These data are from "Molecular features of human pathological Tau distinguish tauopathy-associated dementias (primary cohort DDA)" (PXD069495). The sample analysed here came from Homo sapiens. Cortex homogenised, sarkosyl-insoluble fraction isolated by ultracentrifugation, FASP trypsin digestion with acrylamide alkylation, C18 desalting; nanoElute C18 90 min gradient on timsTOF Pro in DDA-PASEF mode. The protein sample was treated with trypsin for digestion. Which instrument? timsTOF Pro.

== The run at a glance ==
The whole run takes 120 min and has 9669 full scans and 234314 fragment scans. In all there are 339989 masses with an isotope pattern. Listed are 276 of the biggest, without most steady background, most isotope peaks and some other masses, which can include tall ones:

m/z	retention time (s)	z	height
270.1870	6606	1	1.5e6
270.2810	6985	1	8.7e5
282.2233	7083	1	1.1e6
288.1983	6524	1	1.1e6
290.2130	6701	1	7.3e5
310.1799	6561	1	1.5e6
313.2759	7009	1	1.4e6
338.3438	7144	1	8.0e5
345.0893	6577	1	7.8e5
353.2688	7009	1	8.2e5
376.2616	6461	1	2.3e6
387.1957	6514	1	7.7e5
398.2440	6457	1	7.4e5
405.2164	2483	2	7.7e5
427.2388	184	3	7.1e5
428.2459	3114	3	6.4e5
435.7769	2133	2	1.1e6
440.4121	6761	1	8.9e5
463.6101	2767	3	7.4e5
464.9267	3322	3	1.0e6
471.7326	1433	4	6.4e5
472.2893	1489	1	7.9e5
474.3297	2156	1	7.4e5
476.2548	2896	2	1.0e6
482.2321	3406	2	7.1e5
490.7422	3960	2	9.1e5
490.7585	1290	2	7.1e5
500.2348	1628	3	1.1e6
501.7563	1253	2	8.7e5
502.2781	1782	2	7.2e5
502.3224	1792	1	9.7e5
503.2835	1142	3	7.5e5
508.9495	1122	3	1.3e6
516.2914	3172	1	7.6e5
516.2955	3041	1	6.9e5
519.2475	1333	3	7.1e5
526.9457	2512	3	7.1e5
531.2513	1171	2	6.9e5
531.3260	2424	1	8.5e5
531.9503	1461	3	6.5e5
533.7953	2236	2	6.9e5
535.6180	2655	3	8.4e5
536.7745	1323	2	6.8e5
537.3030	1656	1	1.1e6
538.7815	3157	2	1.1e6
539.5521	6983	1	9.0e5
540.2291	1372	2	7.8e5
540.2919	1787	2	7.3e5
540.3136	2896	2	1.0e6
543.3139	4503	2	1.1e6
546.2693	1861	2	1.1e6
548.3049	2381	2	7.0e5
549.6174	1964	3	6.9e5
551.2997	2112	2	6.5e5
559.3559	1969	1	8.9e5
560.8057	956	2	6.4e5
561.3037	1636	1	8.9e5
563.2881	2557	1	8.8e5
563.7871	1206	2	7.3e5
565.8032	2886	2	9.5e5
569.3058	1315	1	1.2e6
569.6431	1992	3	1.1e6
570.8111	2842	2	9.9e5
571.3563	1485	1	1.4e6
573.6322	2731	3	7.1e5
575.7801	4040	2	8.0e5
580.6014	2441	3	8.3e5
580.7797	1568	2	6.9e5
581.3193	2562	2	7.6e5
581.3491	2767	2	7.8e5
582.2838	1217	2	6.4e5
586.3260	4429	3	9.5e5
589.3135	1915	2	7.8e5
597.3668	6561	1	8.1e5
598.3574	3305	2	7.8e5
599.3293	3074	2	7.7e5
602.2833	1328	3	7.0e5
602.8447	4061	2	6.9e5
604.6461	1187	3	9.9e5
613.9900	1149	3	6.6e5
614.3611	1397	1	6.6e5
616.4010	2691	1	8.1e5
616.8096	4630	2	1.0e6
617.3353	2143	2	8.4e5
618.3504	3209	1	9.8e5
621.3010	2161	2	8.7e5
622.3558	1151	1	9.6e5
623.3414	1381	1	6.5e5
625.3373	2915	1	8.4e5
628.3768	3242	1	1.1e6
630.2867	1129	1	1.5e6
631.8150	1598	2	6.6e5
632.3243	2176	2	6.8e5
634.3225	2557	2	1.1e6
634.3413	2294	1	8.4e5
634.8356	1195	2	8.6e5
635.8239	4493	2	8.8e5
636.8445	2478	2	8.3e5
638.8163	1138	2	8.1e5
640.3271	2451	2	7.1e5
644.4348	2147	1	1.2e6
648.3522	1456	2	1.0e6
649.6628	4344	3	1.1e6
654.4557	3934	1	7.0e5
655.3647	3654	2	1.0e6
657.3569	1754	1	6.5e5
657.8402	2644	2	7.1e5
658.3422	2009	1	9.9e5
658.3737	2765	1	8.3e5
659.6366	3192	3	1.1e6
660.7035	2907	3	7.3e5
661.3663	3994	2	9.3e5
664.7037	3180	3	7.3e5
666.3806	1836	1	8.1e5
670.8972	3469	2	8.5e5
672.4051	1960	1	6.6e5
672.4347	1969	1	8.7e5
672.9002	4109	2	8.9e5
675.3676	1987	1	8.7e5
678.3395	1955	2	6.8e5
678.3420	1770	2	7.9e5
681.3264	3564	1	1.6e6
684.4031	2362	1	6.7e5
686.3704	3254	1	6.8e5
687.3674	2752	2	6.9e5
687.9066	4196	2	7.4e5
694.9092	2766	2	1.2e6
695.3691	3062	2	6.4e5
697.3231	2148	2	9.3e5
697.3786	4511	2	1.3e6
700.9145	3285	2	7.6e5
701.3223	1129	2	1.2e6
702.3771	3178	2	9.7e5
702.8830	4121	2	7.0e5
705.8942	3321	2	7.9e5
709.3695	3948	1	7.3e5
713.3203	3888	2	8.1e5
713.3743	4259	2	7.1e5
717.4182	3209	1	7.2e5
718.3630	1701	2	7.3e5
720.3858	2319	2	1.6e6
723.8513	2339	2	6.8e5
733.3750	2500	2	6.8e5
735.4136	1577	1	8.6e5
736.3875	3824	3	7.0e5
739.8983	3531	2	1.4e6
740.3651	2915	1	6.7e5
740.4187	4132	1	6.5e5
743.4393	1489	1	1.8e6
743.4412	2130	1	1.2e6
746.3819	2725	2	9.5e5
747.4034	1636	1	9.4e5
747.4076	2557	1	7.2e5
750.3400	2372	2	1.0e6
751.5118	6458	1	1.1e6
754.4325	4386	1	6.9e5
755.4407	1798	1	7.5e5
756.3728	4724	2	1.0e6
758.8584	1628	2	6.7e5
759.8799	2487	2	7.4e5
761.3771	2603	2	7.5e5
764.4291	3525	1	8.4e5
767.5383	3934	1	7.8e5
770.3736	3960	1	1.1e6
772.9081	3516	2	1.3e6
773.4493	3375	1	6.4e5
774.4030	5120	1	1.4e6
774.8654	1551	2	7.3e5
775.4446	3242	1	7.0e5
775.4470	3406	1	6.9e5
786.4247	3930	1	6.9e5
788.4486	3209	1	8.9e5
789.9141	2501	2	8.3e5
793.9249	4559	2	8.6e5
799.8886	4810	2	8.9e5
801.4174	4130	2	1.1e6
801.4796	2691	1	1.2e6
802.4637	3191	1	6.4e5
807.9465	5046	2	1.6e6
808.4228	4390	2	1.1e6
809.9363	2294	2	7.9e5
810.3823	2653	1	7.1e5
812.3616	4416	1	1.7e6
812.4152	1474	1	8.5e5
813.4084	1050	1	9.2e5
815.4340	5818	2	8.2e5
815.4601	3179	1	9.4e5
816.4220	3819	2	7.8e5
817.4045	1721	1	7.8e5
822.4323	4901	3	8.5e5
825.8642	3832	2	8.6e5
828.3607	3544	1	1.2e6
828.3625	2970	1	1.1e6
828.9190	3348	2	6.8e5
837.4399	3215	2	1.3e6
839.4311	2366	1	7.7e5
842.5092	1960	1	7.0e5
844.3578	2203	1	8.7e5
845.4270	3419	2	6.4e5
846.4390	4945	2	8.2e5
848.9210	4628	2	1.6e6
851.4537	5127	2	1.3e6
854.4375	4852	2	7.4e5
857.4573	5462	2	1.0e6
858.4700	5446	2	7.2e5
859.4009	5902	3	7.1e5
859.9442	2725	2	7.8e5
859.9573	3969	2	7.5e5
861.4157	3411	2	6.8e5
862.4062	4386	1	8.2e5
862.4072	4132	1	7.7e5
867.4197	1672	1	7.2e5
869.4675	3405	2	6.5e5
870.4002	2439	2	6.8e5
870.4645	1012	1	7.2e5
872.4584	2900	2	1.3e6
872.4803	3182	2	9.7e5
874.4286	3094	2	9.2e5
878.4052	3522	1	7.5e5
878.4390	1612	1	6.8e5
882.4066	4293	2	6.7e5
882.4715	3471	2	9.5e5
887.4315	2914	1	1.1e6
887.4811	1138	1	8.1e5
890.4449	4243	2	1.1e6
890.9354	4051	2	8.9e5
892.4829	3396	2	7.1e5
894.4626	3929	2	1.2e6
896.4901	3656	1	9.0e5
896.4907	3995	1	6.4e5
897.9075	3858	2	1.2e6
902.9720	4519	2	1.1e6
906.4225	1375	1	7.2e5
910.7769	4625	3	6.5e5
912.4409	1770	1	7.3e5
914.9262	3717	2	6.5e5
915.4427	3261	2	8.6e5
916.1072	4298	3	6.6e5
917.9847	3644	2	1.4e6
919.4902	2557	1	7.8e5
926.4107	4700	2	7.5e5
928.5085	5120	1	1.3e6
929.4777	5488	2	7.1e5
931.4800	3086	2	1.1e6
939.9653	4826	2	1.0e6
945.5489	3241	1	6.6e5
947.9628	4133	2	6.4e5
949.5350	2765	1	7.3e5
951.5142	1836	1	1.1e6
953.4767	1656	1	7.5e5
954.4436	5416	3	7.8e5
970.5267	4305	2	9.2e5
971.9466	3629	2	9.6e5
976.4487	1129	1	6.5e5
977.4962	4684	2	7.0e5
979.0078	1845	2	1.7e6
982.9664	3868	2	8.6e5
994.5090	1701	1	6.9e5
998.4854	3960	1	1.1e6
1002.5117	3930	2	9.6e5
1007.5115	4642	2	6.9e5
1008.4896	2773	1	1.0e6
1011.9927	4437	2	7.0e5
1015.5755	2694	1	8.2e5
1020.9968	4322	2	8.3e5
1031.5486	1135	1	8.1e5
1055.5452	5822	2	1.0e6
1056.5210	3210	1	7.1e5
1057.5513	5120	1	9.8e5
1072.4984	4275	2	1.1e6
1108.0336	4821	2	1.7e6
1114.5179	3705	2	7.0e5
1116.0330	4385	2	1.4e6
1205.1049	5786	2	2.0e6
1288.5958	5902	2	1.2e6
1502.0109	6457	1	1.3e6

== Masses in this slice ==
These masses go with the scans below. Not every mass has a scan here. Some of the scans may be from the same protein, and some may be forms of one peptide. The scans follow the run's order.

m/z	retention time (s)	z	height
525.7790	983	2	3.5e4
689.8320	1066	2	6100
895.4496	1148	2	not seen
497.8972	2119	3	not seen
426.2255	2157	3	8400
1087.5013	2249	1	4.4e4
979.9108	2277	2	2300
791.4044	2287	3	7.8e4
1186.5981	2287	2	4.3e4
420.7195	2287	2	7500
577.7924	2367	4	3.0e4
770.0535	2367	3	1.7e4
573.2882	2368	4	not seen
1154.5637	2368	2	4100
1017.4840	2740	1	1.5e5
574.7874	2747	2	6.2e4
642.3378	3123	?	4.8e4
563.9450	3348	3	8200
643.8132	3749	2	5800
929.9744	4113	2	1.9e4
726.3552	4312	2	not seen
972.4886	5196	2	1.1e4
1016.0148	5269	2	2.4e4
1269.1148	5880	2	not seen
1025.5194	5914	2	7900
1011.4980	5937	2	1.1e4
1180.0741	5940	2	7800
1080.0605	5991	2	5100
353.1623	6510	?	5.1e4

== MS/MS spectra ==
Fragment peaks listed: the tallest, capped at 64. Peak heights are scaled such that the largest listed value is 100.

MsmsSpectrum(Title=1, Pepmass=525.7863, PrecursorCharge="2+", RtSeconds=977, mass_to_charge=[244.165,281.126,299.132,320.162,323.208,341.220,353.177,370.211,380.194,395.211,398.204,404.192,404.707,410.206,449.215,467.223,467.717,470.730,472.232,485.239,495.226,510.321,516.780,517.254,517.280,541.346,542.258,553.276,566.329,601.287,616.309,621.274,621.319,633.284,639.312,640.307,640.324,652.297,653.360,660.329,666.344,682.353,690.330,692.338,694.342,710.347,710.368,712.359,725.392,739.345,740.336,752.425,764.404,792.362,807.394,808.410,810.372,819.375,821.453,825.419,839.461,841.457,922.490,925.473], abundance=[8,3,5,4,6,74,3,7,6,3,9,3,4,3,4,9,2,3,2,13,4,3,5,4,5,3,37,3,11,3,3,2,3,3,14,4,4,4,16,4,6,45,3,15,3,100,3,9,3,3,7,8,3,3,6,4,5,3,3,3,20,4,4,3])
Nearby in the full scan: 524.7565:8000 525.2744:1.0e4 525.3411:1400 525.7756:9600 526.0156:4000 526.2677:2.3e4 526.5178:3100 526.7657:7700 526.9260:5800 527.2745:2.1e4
Likeliest peptide: QT(-18.01)SVSGPAPPK (90%)
Protein: Synapsin-1 (SYN1, P17600)
Annotation:
y2	244.165
y3	341.220
y6	566.329
y7	653.360
y8	752.425
y9	839.461
y10	922.490
b3	299.132
b4	398.204
b5	485.239
b6	542.258
b7	639.312
b8	710.347
b9	807.394
y3-18	323.208
y9-18	821.453
b3-18	281.126
b4-18	380.194
b5-18	467.223
b8-18	692.338
a4	370.211
a8	682.353
p-18(2+)	516.780
p-18(2+) 13C	517.280

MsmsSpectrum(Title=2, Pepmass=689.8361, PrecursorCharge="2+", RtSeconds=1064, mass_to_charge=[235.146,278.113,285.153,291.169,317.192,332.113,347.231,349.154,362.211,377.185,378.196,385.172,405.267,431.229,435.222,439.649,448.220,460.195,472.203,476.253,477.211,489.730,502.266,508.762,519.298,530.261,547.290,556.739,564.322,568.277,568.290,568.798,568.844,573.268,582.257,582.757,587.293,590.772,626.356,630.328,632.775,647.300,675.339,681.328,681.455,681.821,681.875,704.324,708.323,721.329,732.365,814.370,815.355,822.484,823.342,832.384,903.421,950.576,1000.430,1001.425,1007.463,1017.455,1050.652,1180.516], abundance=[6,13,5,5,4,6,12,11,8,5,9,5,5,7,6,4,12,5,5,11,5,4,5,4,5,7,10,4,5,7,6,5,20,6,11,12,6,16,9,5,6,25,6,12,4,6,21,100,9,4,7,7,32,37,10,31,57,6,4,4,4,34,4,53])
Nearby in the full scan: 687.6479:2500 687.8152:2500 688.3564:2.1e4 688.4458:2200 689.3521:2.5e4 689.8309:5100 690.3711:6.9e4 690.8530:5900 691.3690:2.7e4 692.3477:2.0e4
Likeliest peptide: VVYNAQGPN(+0.98)GSSGK (95%)
Protein: Ras-related protein Rab-27B (RAB27B, O00194)
Annotation:
y3	291.169
y4	378.196
y5	435.222
y7	647.300
y8	704.324
y9	832.384
y10	903.421
y11	1017.455
y12	1180.516
y12(2+)	590.772
b3	362.211
b4	476.253
b5	547.290
b6	675.339
b7	732.365
y9-18	814.370
y9-17	815.355
y11-17	1000.430
y12-17(2+)	582.257
b5-17	530.261
a5	519.298
p-17(2+)	681.328
internal YN	278.113
internal YNA	349.154
internal VYN	377.185
internal VYNA	448.220
internal YNAQ	477.211
y12-17(2+) 13C	582.757
y11-17 13C	1001.425

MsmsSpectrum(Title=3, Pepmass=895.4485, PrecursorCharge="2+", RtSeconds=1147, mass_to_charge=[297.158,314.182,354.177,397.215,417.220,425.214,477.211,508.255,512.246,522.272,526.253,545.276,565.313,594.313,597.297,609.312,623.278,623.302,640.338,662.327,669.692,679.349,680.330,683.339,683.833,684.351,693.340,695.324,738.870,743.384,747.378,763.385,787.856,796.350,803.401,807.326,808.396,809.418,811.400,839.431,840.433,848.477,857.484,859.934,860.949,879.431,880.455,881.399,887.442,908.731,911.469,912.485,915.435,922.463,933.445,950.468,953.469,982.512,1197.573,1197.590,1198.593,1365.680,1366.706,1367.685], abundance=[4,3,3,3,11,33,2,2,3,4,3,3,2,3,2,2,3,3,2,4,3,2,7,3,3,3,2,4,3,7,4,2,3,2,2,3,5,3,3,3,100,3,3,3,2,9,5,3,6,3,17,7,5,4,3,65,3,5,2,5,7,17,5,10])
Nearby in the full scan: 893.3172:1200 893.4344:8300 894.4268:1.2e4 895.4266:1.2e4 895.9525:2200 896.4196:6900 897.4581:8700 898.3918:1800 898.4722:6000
Likeliest peptide: APQQPASQAAPPTQGQGR (99%)
Protein: Synapsin-1 (SYN1, P17600)
Annotation:
y4	417.220
y5	545.276
y7	743.384
y8	840.433
y9	911.469
y10	982.512
y12	1197.590
y14	1365.680
y14(2+)	683.339
y15(2+)	747.378
y16(2+)	811.400
y17(2+)	859.934
b3	297.158
b4	425.214
b5	522.272
b7	680.330
b8	808.396
b9	879.431
b10	950.468
y15-17(2+)	738.870
b7-18	662.327
b10-17	933.445
internal PQQ	354.177
internal PTQGQ	512.246
y12 13C	1198.593

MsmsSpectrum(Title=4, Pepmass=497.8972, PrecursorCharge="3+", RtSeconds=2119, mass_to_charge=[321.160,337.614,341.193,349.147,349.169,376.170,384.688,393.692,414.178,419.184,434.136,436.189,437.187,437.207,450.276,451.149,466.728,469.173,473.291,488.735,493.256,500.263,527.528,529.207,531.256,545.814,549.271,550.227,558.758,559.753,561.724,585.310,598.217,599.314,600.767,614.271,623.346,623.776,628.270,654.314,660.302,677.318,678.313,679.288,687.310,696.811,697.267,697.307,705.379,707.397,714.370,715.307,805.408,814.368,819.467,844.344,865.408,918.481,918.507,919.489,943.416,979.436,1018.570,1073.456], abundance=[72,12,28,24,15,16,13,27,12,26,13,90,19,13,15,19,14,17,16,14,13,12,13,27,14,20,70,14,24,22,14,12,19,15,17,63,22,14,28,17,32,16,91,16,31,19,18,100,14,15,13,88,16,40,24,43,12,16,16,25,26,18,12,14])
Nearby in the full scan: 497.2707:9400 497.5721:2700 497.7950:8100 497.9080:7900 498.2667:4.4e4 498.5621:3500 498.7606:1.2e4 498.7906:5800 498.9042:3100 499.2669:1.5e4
Likeliest peptide: VFEHDSVELN(+0.98)C(+71.04)K (99%)
Protein: S-formylglutathione hydrolase (ESD, P10768)
Annotation:
y2	321.160
y3	436.189
y4	549.271
y5	678.313
y8	979.436
y9(2+)	558.758
y11(2+)	696.811
b5	628.270
b6	715.307
b7	814.368
b8	943.416
y5-18	660.302
y10-18(2+)	614.271
b6-18(2+)	349.147
a6	687.310
internal FEH	414.178
internal FEHD	529.207

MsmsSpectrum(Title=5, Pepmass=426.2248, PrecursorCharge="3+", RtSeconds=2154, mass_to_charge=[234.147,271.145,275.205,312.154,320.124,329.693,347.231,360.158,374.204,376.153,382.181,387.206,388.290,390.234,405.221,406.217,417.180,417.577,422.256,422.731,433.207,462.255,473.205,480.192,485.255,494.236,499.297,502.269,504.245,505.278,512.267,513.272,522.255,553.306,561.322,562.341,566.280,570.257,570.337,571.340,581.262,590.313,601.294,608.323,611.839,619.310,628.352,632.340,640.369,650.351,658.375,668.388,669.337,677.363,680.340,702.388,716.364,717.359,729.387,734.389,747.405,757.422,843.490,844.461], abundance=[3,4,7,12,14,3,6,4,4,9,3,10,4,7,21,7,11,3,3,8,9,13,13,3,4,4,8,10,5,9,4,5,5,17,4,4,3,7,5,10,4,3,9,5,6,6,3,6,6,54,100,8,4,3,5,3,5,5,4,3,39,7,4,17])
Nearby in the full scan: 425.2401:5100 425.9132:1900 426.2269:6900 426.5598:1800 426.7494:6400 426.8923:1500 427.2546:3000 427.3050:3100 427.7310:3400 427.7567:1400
Likeliest peptide: FDGIPPPYDKK (99%)
Protein: Large ribosomal subunit protein uL13 (RPL13A, P40429) (or a close relative)
Annotation:
y2	275.205
y3	390.234
y4	553.306
y5	650.351
y6	747.405
y6(2+)	374.204
y7	844.461
y7(2+)	422.731
b3	320.124
b4	433.207
y5-18	632.340
y6-18	729.387
internal PYD	376.153
internal PPYD	473.205
internal PYDK	504.245
internal PPPYD	570.257
internal PPYDK	601.294

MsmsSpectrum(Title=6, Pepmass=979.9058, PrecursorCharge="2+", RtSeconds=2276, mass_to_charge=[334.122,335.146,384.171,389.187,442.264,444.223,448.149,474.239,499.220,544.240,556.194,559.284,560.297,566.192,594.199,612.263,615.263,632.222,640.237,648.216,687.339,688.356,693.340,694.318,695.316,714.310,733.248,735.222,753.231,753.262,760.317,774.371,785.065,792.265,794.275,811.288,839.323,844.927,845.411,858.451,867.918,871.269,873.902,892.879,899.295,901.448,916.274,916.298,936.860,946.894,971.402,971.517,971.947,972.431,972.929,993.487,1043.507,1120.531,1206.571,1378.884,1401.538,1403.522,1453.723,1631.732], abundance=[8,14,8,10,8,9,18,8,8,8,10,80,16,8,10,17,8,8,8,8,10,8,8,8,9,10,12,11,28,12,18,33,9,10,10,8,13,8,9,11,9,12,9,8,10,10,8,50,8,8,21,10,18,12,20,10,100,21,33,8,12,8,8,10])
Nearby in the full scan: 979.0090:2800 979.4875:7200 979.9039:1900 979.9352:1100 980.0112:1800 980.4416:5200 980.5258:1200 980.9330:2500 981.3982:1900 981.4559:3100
Likeliest peptide: SC(+71.04)ADC(+71.04)MYPTASGAPEASR (90%)
Protein: Protein phosphatase Slingshot homolog 1 (SSH1, Q8WYL5)
Annotation:
y5	559.284
y7	687.339
y8	774.371
y9	845.411
y11	1043.507
y12	1206.571
b4	448.149
b6	753.231
b7	916.298
y4-18	444.223
b6-18	735.222

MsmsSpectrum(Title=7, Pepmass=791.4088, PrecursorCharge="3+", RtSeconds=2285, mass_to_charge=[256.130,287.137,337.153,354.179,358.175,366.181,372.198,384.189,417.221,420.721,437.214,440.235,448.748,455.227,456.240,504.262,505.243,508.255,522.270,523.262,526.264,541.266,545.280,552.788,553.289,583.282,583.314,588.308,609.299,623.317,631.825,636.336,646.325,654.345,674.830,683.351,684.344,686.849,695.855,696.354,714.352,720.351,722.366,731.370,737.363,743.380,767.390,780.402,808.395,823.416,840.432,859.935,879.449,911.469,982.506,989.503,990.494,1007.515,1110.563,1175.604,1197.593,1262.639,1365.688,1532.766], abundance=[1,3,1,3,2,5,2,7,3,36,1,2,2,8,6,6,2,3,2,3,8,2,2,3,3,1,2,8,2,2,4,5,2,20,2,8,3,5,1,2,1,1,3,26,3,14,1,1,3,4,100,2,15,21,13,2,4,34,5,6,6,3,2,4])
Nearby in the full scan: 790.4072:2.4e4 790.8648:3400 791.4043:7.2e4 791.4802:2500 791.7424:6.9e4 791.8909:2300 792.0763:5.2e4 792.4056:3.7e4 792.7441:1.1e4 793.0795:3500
Compared with scan 3, this peptide measures about 582.32 Da heavier. The peaks in common include scan 3's y7, y8, y9, y10, y12, y14, y14(2+) and y17(2+). Shifted by that mass: that scan's b4 to 1007.515 (b10 here), b7 to 1262.639 (b13 here), b10 to 1532.766 (b16 here).
Likeliest peptide: LPSPTSAPQQPASQAAPPTQGQGR (95%)
Protein: Synapsin-1 (SYN1, P17600)
Annotation:
y4	417.221
y5	545.280
y6	646.325
y7	743.380
y7(2+)	372.198
y8	840.432
y8(2+)	420.721
y9	911.469
y9(2+)	456.240
y10	982.506
y11	1110.563
y12	1197.593
y14	1365.688
y14(2+)	683.351
y17(2+)	859.935
y20(2+)	989.503
b6	583.314
b7	654.345
b9	879.449
b10	1007.515
b12	1175.604
b13	1262.639
b16	1532.766
y8-17	823.416
y14-17(2+)	674.830
b7-18	636.336
b10-17	990.494
internal SAP	256.130
internal ASQ	287.137
internal PQQ	354.179
internal ASQA	358.175
internal SAPQ	384.189
internal PASQA	455.227
internal PQQPA	522.270
internal PASQAA	526.264
internal PQQPAS	609.299

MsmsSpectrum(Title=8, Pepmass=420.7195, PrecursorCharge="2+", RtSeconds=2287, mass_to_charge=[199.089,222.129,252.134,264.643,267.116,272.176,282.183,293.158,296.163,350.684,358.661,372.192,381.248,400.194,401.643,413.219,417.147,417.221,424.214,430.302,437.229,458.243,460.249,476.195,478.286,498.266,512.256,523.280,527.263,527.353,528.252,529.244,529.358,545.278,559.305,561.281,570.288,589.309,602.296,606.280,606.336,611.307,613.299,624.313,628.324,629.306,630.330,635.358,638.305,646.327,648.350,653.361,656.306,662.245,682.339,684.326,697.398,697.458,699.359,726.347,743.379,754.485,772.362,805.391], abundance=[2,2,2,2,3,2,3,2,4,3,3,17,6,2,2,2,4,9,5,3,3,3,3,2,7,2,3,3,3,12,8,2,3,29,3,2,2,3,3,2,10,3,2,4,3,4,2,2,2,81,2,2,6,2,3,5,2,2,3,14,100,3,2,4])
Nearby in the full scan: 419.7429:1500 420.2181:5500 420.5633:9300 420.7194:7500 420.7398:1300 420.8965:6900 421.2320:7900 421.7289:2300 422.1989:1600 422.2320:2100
Against scan 3, the neutral mass is about 949.46 Da lighter. The peaks in common include scan 3's y4, y5 and y7.
Likeliest peptide: PPTQGQGR (98%)
Protein: Synapsin-1 (SYN1, P17600)
Annotation:
y4	417.221
y5	545.278
y6	646.327
y7	743.379
y7(2+)	372.192
b3	296.163
b4	424.214
y4-17	400.194
y5-17	528.252
y6-18	628.324
y6-17	629.306
y7-17	726.347

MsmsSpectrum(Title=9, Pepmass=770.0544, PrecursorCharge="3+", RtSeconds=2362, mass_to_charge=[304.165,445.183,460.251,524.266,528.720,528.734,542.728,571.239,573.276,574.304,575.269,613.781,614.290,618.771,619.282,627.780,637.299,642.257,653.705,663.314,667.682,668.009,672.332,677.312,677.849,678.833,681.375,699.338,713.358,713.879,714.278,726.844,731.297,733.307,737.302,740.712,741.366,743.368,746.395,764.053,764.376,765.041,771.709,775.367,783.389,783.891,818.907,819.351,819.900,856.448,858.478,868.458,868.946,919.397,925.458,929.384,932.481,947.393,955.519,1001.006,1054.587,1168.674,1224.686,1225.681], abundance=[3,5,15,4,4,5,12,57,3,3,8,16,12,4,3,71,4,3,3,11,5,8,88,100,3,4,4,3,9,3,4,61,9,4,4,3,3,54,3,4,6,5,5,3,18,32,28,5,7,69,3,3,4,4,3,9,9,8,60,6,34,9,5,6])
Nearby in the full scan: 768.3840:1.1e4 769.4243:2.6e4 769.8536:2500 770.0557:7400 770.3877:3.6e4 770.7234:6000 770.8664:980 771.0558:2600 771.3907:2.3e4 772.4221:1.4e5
Likeliest peptide: SGYHQSASEHGLVVIAPDTSPR (99%)
Protein: S-formylglutathione hydrolase (ESD, P10768)
Annotation:
y4	460.251
y5	575.269
y6	672.332
y7	743.368
y8	856.448
y9	955.519
y10	1054.587
y12	1224.686
y13(2+)	681.375
y17(2+)	868.458
y18(2+)	932.481
y19(2+)	1001.006
b4	445.183
b7	731.297
b9	947.393
b10(2+)	542.728
b11(2+)	571.239
b12(2+)	627.780
b13(2+)	677.312
b14(2+)	726.844
b15(2+)	783.389
b16(2+)	818.907
b6-18	642.257
b7-17	714.278
b9-18	929.384
b12-18(2+)	618.771
p-18(3+)	764.053
p-17(3+)	764.376
b15(2+) 13C	783.891
y12 13C	1225.681

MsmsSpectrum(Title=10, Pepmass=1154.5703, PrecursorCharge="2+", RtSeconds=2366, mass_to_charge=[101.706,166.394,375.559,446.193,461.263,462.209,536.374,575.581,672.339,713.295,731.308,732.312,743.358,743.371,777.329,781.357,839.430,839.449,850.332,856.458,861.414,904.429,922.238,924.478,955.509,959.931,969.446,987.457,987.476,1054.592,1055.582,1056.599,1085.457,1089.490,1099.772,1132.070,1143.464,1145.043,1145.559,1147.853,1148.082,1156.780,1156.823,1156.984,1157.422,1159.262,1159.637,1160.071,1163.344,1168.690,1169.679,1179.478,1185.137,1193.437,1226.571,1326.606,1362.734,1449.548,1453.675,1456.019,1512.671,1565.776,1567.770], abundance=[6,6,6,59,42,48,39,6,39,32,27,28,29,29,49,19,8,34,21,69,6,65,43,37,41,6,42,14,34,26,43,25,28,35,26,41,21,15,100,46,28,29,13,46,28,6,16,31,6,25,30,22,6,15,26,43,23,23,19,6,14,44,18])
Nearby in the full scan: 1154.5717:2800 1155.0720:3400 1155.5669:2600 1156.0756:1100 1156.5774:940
Same neutral mass as scan 9, at another charge and at about the same time. Recurring here: that scan's b7, y6, y7, y8, y9 and y10.
Likeliest peptide: SGYHQSASEHGLVVIAPDTSPR (90%)
Protein: S-formylglutathione hydrolase (ESD, P10768)
Annotation:
y6	672.339
y7	743.371
y8	856.458
y9	955.509
y10	1054.592
b7	731.308
b15	1565.776
y8-17	839.430
b7-18	713.295
p-18(2+)	1145.559

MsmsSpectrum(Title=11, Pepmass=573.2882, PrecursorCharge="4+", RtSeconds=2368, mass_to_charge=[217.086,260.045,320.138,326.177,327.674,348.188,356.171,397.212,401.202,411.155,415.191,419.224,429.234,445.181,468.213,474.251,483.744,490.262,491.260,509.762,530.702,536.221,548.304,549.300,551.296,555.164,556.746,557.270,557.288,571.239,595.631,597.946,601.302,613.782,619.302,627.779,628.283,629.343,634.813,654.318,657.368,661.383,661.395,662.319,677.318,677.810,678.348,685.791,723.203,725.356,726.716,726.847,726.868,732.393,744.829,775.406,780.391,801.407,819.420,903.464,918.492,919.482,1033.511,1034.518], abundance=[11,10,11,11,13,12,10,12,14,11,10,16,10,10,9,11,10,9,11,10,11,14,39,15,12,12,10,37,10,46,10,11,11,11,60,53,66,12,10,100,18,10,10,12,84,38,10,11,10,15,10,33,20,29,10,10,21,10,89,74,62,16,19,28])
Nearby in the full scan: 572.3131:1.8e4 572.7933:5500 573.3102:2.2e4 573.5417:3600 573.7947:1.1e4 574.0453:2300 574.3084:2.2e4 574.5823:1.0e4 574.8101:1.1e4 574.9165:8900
Likeliest peptide: SGYHQSASEHGLVVIAPDT(-18.01)SPR (15%); SGYHQSASEHGLVVIAPDTS(-18.01)PR (10%); SGYHQSASEHGLVVIAPD(-18.01)TSPR (10%); something else (65%)
The doubt is over which residue is modified.
Protein: S-formylglutathione hydrolase (ESD, P10768), if the peptide is right
Annotation under the best match:
y5	557.270
y6	654.318
y7	725.356
b4	445.181
b11(2+)	571.239
b12(2+)	627.779
b13(2+)	677.318
b14(2+)	726.847
y9-18	919.482
b12(2+) 13C	628.283

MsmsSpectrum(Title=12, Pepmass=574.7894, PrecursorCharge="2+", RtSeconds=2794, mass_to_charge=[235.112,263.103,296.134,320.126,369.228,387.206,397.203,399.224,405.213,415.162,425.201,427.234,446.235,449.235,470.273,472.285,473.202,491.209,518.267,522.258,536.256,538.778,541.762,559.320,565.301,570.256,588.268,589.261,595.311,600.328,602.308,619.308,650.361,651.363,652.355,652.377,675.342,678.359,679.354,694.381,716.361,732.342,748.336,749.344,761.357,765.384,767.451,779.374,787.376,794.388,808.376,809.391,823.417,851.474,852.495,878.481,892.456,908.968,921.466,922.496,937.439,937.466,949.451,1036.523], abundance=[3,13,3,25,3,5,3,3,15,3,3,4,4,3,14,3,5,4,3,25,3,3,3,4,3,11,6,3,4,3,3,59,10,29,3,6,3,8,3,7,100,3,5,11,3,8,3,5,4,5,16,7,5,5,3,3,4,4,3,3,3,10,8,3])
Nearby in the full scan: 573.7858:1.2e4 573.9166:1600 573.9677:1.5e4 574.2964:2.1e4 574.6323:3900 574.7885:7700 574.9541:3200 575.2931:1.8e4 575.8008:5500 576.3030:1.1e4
Against scan 5, this peptide measures about 128.09 Da lighter. Shared peaks include scan 5's b3. Moved by the same mass: scan 5's y5 to 522.258 (y4 here), y6 to 619.308 (y5 here), y7 to 716.361 (y6 here).
Likeliest peptide: FDGIPPPYDK (99%)
Protein: Large ribosomal subunit protein uL13 (RPL13A, P40429) (or a close relative)
Annotation:
y3	425.201
y4	522.258
y5	619.308
y6	716.361
b2	263.103
b3	320.126
a2	235.112
internal PPYD	473.202
internal PPPYD	570.256

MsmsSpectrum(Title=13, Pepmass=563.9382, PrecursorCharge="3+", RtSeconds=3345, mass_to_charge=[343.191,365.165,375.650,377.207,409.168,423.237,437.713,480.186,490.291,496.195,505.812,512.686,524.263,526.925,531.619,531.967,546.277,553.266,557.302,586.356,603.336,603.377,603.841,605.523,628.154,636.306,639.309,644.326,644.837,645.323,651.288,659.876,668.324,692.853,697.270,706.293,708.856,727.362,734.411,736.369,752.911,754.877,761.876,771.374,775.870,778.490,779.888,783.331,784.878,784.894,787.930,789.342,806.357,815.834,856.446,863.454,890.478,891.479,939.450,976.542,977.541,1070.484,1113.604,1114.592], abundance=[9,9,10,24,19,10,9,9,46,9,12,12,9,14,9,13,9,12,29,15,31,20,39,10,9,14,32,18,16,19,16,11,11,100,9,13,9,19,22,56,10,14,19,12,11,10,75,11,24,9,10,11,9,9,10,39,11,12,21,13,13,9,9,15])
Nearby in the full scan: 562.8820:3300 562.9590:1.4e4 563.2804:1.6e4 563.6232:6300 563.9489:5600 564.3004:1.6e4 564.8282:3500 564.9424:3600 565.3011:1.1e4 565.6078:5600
Likeliest peptide: MSSPC(+71.04)HIEMILTEK (99%)
Protein: Large ribosomal subunit protein uL22 (RPL17, P18621)
Annotation:
y3	377.207
y4	490.291
y5	603.377
y6	734.411
y7	863.454
y8	976.542
y9	1113.604
y9(2+)	557.302
y10(2+)	644.326
y11(2+)	692.853
y12(2+)	736.369
y13(2+)	779.888
y5-17	586.356
y12-18(2+)	727.362
y13-17(2+)	771.374
internal PC(+71.04)H	409.168
internal SPC(+71.04)H	496.195
y8 13C	977.541

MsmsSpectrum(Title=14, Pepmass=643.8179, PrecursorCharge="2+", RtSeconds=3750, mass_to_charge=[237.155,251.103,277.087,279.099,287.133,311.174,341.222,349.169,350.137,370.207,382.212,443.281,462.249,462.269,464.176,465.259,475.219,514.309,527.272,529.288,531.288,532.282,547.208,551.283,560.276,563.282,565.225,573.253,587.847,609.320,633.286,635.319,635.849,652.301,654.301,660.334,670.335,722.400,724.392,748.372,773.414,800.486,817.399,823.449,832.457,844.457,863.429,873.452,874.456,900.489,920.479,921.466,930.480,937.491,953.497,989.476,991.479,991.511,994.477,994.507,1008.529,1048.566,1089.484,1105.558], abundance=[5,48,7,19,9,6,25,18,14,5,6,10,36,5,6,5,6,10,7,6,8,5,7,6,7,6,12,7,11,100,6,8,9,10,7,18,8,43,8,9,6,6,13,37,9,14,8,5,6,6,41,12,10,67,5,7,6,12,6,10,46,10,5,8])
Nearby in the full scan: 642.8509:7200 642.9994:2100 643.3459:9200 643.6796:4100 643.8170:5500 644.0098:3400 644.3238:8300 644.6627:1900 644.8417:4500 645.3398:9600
Likeliest peptide: DYANTLFIC(+71.04)R (99%)
Protein: DIS3-like exonuclease 2 (DIS3L2, Q8IYB7)
Annotation:
y2	349.169
y3	462.249
y4	609.320
y5	722.400
y6	823.449
y7	937.491
y8	1008.529
b2	279.099
b3	350.137
b4	464.176
b5	565.225
y7-17	920.479
y8-17	991.511
b5-18	547.208
a2	251.103
internal ANT	287.133

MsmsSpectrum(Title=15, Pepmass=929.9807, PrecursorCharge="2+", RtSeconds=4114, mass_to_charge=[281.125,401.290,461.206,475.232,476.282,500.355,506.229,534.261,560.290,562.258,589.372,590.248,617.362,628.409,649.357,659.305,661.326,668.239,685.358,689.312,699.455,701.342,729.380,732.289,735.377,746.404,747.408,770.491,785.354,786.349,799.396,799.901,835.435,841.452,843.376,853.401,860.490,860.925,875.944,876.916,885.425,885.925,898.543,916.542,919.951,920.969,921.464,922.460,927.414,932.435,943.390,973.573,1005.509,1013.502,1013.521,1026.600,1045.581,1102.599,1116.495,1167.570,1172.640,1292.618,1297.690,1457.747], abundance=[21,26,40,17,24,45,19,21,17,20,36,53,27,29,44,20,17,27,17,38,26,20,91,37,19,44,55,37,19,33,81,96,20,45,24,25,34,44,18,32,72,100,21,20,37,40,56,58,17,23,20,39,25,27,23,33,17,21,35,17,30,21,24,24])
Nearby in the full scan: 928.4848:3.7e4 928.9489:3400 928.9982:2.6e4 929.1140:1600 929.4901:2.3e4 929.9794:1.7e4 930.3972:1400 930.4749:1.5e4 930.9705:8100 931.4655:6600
Likeliest peptide: FLEDGPC(+71.04)QQAAQVLIR (99%)
Protein: PH-interacting protein (PHIP, Q8WWQ0)
Annotation:
y3	401.290
y4	500.355
y5	628.409
y6	699.455
y7	770.491
y8	898.543
y9	1026.600
y11	1297.690
y11(2+)	649.357
y13(2+)	735.377
y14(2+)	799.901
b5	562.258
b6	659.305
b8-18	943.390
p-18(2+)	920.969
p-17(2+)	921.464

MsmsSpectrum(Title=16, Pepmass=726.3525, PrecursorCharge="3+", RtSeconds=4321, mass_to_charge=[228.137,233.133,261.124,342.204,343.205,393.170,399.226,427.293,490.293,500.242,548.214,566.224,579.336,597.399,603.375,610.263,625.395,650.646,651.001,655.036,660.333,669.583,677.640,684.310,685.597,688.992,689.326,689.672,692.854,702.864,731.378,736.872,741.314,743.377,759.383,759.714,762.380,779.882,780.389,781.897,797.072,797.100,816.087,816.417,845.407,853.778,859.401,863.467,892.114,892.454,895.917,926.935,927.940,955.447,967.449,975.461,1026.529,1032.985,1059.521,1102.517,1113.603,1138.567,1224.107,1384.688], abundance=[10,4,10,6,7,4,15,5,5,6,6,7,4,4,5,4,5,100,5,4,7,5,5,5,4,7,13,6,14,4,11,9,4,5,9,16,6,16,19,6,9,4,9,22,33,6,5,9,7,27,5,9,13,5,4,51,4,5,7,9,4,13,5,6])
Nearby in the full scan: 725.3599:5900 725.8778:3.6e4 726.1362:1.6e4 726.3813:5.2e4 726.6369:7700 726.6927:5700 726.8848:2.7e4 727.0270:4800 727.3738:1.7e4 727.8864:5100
Against scan 13, the neutral mass is about 487.24 Da heavier. The peaks in common include that scan's y4, y5, y7, y9, y11(2+) and y13(2+).
Likeliest peptide: INPYMSSPC(+71.04)HIEMILTEK (99%)
Protein: Large ribosomal subunit protein uL22 (RPL17, P18621)
Annotation:
y4	490.293
y5	603.375
y7	863.467
y9	1113.603
y11	1384.688
y11(2+)	692.854
y13(2+)	779.882
y14(2+)	845.407
y15(2+)	926.935
y16(2+)	975.461
y16(3+)	650.646
b2	228.137
y13(2+) 13C	780.389

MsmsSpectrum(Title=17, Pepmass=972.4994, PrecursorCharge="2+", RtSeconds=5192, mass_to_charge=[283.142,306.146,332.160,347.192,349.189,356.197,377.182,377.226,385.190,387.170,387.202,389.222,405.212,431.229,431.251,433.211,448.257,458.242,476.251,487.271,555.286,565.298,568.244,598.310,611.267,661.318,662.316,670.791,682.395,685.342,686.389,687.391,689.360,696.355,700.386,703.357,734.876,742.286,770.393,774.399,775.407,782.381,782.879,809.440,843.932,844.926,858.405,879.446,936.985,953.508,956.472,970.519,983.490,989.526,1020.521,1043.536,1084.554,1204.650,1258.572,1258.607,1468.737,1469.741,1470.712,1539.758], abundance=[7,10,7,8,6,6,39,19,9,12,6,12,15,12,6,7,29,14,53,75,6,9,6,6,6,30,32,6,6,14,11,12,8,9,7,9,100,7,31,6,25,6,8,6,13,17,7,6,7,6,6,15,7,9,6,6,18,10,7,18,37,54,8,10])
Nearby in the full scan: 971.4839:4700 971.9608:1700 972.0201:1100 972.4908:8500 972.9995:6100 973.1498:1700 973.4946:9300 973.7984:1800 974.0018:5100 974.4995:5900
Likeliest peptide: VSAFAPIC(+71.04)NPVLC(+71.04)PWGK (99%)
Protein: S-formylglutathione hydrolase (ESD, P10768)
Annotation:
y4	487.271
y5	661.318
y6	774.399
y8	970.519
y9	1084.554
y10	1258.607
y12	1468.737
y12(2+)	734.876
y13	1539.758
y13(2+)	770.393
y14(2+)	843.932
y15(2+)	879.446
b4	405.212
b5	476.251
b7	686.389
y8-17	953.508
b4-18	387.202
b5-18	458.242
b6-18	555.286
b9-18	956.472
a5	448.257
internal SAF	306.146
internal SAFA	377.182
internal PIC(+71.04)	385.190
y12 13C	1469.741

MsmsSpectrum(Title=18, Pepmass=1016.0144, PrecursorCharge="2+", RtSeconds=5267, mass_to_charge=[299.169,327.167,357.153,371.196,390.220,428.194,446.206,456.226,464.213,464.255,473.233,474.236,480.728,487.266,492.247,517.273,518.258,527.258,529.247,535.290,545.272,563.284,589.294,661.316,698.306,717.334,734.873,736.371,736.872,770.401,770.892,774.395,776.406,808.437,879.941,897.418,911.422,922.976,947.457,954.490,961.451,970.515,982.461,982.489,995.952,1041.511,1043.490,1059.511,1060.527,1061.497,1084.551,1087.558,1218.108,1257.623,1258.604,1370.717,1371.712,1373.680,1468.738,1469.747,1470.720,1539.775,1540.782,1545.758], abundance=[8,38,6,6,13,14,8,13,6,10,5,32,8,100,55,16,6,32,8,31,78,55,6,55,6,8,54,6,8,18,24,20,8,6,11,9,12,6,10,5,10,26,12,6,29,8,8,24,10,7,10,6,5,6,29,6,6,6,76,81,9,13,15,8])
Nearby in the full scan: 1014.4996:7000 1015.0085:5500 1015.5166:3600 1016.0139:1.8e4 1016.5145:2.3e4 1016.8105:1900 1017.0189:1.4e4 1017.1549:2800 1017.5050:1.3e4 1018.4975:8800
Compared with scan 17, the neutral mass is about 87.03 Da heavier. Recurring here: scan 17's y6, y8, y9, y10, y12, y12(2+), y13 and y13(2+). Moved by the same mass, divided by the ion's charge: that scan's b4 to 492.247 (b5 here), b5 to 563.284 (b6 here), y15(2+) to 922.976 (y16(2+) here).
Likeliest peptide: SVSAFAPIC(+71.04)NPVLC(+71.04)PWGK (99%)
Protein: S-formylglutathione hydrolase (ESD, P10768)
Annotation:
y3	390.220
y4	487.266
y5	661.316
y6	774.395
y8	970.515
y9	1084.551
y10	1258.604
y11	1371.712
y12	1468.738
y12(2+)	734.873
y13	1539.775
y13(2+)	770.401
y16(2+)	922.976
b5	492.247
b6	563.284
b9	947.457
b10	1061.497
b12	1257.623
b13	1370.717
b4-18	327.167
b5-18	474.236
b6-18	545.272
b10-18	1043.490
a6	535.290
internal APIC(+71.04)	456.226
y12 13C	1469.747
y13 13C	1540.782

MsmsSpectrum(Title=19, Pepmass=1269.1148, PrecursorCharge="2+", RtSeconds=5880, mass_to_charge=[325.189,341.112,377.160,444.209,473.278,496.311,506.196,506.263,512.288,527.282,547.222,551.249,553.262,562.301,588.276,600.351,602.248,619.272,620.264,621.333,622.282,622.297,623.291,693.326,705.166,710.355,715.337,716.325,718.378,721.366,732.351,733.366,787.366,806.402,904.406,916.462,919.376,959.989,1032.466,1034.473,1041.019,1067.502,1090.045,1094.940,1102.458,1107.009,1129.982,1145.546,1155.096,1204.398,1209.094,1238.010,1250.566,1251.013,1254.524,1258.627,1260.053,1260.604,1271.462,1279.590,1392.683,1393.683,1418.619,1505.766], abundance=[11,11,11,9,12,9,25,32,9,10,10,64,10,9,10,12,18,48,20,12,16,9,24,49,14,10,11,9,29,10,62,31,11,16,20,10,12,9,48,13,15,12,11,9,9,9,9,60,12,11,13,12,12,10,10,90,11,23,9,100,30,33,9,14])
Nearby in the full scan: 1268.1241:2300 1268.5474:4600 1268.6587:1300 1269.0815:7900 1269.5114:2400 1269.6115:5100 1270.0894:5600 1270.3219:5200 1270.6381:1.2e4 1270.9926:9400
Likeliest peptide: DDQFLLDGQLLPDNFIAAC(+71.04)TEK (99%)
Protein: S-formylglutathione hydrolase (ESD, P10768)
Annotation:
y4	551.249
y5	622.282
y6	693.326
y7	806.402
y9	1067.502
y11	1279.590
y12	1392.683
y13	1505.766
y17(2+)	959.989
y19(2+)	1090.045
b4	506.196
b5	619.272
b6	732.351
b8	904.406
b9	1032.466
b10	1145.546
b11	1258.627
b3-18	341.112
b5-17	602.248
b6-17	715.337
p-17(2+)	1260.604
y12 13C	1393.683

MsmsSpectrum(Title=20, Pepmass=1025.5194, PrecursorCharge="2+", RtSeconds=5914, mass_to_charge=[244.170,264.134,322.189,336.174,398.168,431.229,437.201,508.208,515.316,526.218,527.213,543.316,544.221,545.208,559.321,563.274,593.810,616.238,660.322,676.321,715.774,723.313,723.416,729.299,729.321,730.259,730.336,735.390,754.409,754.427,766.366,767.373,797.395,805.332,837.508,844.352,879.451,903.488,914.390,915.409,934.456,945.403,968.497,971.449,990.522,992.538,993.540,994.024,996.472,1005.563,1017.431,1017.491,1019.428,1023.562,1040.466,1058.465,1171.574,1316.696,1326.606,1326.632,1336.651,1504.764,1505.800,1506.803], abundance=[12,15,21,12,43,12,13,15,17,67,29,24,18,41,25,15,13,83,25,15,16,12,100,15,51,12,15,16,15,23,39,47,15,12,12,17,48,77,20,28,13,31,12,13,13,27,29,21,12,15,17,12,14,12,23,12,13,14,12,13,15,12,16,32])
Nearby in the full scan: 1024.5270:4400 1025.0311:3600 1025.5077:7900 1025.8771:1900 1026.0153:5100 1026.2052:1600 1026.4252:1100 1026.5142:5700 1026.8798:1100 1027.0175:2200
Likeliest peptide: (+27.99)-ANEAMAIDTLLISDELFR (90%)
Protein: Protein pelota homolog (PELO, Q9BRX2)
Annotation:
y2	322.189
y6	766.366
y7	879.451
y8	992.538
y13	1505.800
b5	545.208
b6	616.238
b7	729.321
b8	844.352
b9	945.403
b10	1058.465
b11	1171.574
b10-18	1040.466
y8 13C	993.540

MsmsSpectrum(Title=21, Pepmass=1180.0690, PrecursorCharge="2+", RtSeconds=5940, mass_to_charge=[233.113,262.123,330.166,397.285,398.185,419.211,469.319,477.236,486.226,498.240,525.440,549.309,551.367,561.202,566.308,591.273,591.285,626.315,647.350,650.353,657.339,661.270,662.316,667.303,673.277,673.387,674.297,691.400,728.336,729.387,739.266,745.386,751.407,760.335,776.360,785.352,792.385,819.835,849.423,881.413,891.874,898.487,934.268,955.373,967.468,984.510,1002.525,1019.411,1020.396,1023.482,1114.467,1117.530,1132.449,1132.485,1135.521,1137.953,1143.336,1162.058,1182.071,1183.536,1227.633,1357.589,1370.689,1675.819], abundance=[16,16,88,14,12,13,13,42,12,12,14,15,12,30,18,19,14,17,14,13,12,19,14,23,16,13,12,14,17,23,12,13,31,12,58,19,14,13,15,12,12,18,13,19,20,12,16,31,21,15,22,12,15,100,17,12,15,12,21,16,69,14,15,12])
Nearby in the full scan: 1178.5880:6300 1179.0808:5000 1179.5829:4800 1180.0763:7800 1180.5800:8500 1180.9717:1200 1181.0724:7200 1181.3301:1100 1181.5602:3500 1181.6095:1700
Likeliest peptide: M(+15.99)YSYVTEELPQLINANFPVD (99%)
Protein: S-formylglutathione hydrolase (ESD, P10768)
Annotation:
y2	233.113
y3	330.166
y4	477.236
y5	591.273
y6	662.316
y7	776.360
y9	1002.525
y11	1227.633
b4	561.202
b8	1019.411
b9	1132.485
b11	1357.589
y9-18	984.510
b9-18	1114.467

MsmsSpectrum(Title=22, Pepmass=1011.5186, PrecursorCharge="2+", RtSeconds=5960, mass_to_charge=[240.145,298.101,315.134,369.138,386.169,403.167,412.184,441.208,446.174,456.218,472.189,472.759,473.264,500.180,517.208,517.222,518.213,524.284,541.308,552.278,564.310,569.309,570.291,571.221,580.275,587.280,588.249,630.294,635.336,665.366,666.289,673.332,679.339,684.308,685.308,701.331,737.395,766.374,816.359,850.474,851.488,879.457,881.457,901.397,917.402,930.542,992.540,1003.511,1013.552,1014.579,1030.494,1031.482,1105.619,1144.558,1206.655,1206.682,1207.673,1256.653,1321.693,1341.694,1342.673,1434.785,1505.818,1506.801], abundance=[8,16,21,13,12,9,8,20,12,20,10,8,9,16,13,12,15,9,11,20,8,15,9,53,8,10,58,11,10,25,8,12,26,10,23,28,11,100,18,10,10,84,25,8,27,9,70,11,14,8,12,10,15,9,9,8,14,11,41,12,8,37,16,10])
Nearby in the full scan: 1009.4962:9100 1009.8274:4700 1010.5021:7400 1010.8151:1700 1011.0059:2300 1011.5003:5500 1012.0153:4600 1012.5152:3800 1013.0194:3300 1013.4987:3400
Against scan 20, this peptide measures about 28.00 Da lighter. The peaks in common include scan 20's y6, y7, y8 and y13. Moved by the same mass: that scan's b5 to 517.208, b6 to 588.249, b7 to 701.331, b8 to 816.359, b9 to 917.402.
Likeliest peptide: ANEAMAIDTLLISDELFR (99%)
Protein: Protein pelota homolog (PELO, Q9BRX2)
Annotation:
y4	564.310
y5	679.339
y6	766.374
y7	879.457
y8	992.540
y9	1105.619
y10	1206.682
y11	1321.693
y12	1434.785
y13	1505.818
b3	315.134
b4	386.169
b5	517.208
b6	588.249
b7	701.331
b8	816.359
b9	917.402
b10	1030.494
b12	1256.653
b3-17	298.101
b4-17	369.138
b5-17	500.180
b6-17	571.221
b7-17	684.308
a7	673.332
internal EAMA	403.167
internal NEAM	446.174

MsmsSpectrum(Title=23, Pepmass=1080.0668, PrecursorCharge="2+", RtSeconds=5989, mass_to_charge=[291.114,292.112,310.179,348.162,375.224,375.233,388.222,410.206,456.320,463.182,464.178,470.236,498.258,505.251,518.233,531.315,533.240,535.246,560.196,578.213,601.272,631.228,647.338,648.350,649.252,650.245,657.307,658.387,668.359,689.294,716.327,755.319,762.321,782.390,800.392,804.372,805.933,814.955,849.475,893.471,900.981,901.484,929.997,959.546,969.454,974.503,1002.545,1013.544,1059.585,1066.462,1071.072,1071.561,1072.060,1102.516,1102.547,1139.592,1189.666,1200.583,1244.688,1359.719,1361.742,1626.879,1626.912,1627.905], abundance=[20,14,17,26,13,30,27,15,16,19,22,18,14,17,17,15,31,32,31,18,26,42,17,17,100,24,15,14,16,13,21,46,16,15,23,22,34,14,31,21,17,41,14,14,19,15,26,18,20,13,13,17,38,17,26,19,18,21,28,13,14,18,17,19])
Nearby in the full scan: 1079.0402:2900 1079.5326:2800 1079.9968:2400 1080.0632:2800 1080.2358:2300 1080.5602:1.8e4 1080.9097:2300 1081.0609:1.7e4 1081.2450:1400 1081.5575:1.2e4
Likeliest peptide: TLSGC(+71.04)PAVDSVVSLLDGVVEK (90%)
Protein: E3 ubiquitin-protein transferase MAEA (MAEA, Q7L5Y9)
Annotation:
y3	375.224
y5	531.315
y9	959.546
y12	1244.688
y13	1359.719
y16	1626.879
y17(2+)	900.981
b5	533.240
b8	800.392
b12	1200.583
b8-18	782.390
p-18(2+)	1071.072
p-17(2+)	1071.561
p-17(2+) 13C	1072.060

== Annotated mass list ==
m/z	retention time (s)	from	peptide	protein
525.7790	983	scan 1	QT(-18.01)SVSGPAPPK	SYN1
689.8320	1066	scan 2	VVYNAQGPN(+0.98)GSSGK	RAB27B
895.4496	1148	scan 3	APQQPASQAAPPTQGQGR	SYN1
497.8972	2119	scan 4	VFEHDSVELN(+0.98)C(+71.04)K	ESD
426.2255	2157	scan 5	FDGIPPPYDKK	RPL13A (or a close relative)
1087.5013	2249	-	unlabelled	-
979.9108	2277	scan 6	SC(+71.04)ADC(+71.04)MYPTASGAPEASR	SSH1
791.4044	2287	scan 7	LPSPTSAPQQPASQAAPPTQGQGR	SYN1
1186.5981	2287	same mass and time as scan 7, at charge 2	LPSPTSAPQQPASQAAPPTQGQGR	SYN1
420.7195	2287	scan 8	PPTQGQGR	SYN1
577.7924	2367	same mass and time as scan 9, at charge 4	SGYHQSASEHGLVVIAPDTSPR	ESD
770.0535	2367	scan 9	SGYHQSASEHGLVVIAPDTSPR	ESD
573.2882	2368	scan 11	SGYHQSASEHGLVVIAPDT(-18.01)SPR (only a guess)	ESD, if the peptide is right
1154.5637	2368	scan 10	SGYHQSASEHGLVVIAPDTSPR	ESD
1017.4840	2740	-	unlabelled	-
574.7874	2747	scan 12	FDGIPPPYDK	RPL13A (or a close relative)
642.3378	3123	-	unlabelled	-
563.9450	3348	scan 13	MSSPC(+71.04)HIEMILTEK	RPL17
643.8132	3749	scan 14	DYANTLFIC(+71.04)R	DIS3L2
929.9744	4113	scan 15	FLEDGPC(+71.04)QQAAQVLIR	PHIP
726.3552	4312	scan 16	INPYMSSPC(+71.04)HIEMILTEK	RPL17
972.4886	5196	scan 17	VSAFAPIC(+71.04)NPVLC(+71.04)PWGK	ESD
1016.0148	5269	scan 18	SVSAFAPIC(+71.04)NPVLC(+71.04)PWGK	ESD
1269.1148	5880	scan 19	DDQFLLDGQLLPDNFIAAC(+71.04)TEK	ESD
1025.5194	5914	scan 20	(+27.99)-ANEAMAIDTLLISDELFR	PELO
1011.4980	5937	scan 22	ANEAMAIDTLLISDELFR	PELO
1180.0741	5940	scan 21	M(+15.99)YSYVTEELPQLINANFPVD	ESD
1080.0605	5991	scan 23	TLSGC(+71.04)PAVDSVVSLLDGVVEK	MAEA
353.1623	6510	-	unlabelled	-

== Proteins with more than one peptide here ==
- Scans 1, 3, 7 and 8: 4 peptides of Synapsin-1 (SYN1, P17600). These scans cover residues 508-531 and 566-576 of its 705 residues.
- Scans 4, 9, 10, 17, 18, 19 and 21: 6 peptides of S-formylglutathione hydrolase (ESD, P10768). These scans cover residues 18-29, 65-86, 120-139, 168-185 and 225-246 of its 282 residues. Scan 11 may belong here too.
- Scans 5 and 12: 2 peptides of Large ribosomal subunit protein uL13 (RPL13A, P40429). These scans cover residues 105-115 of its 203 residues. Each could also come from a close relative.
- Scans 13 and 16: 2 peptides of Large ribosomal subunit protein uL22 (RPL17, P18621). These scans cover residues 136-153 of its 184 residues.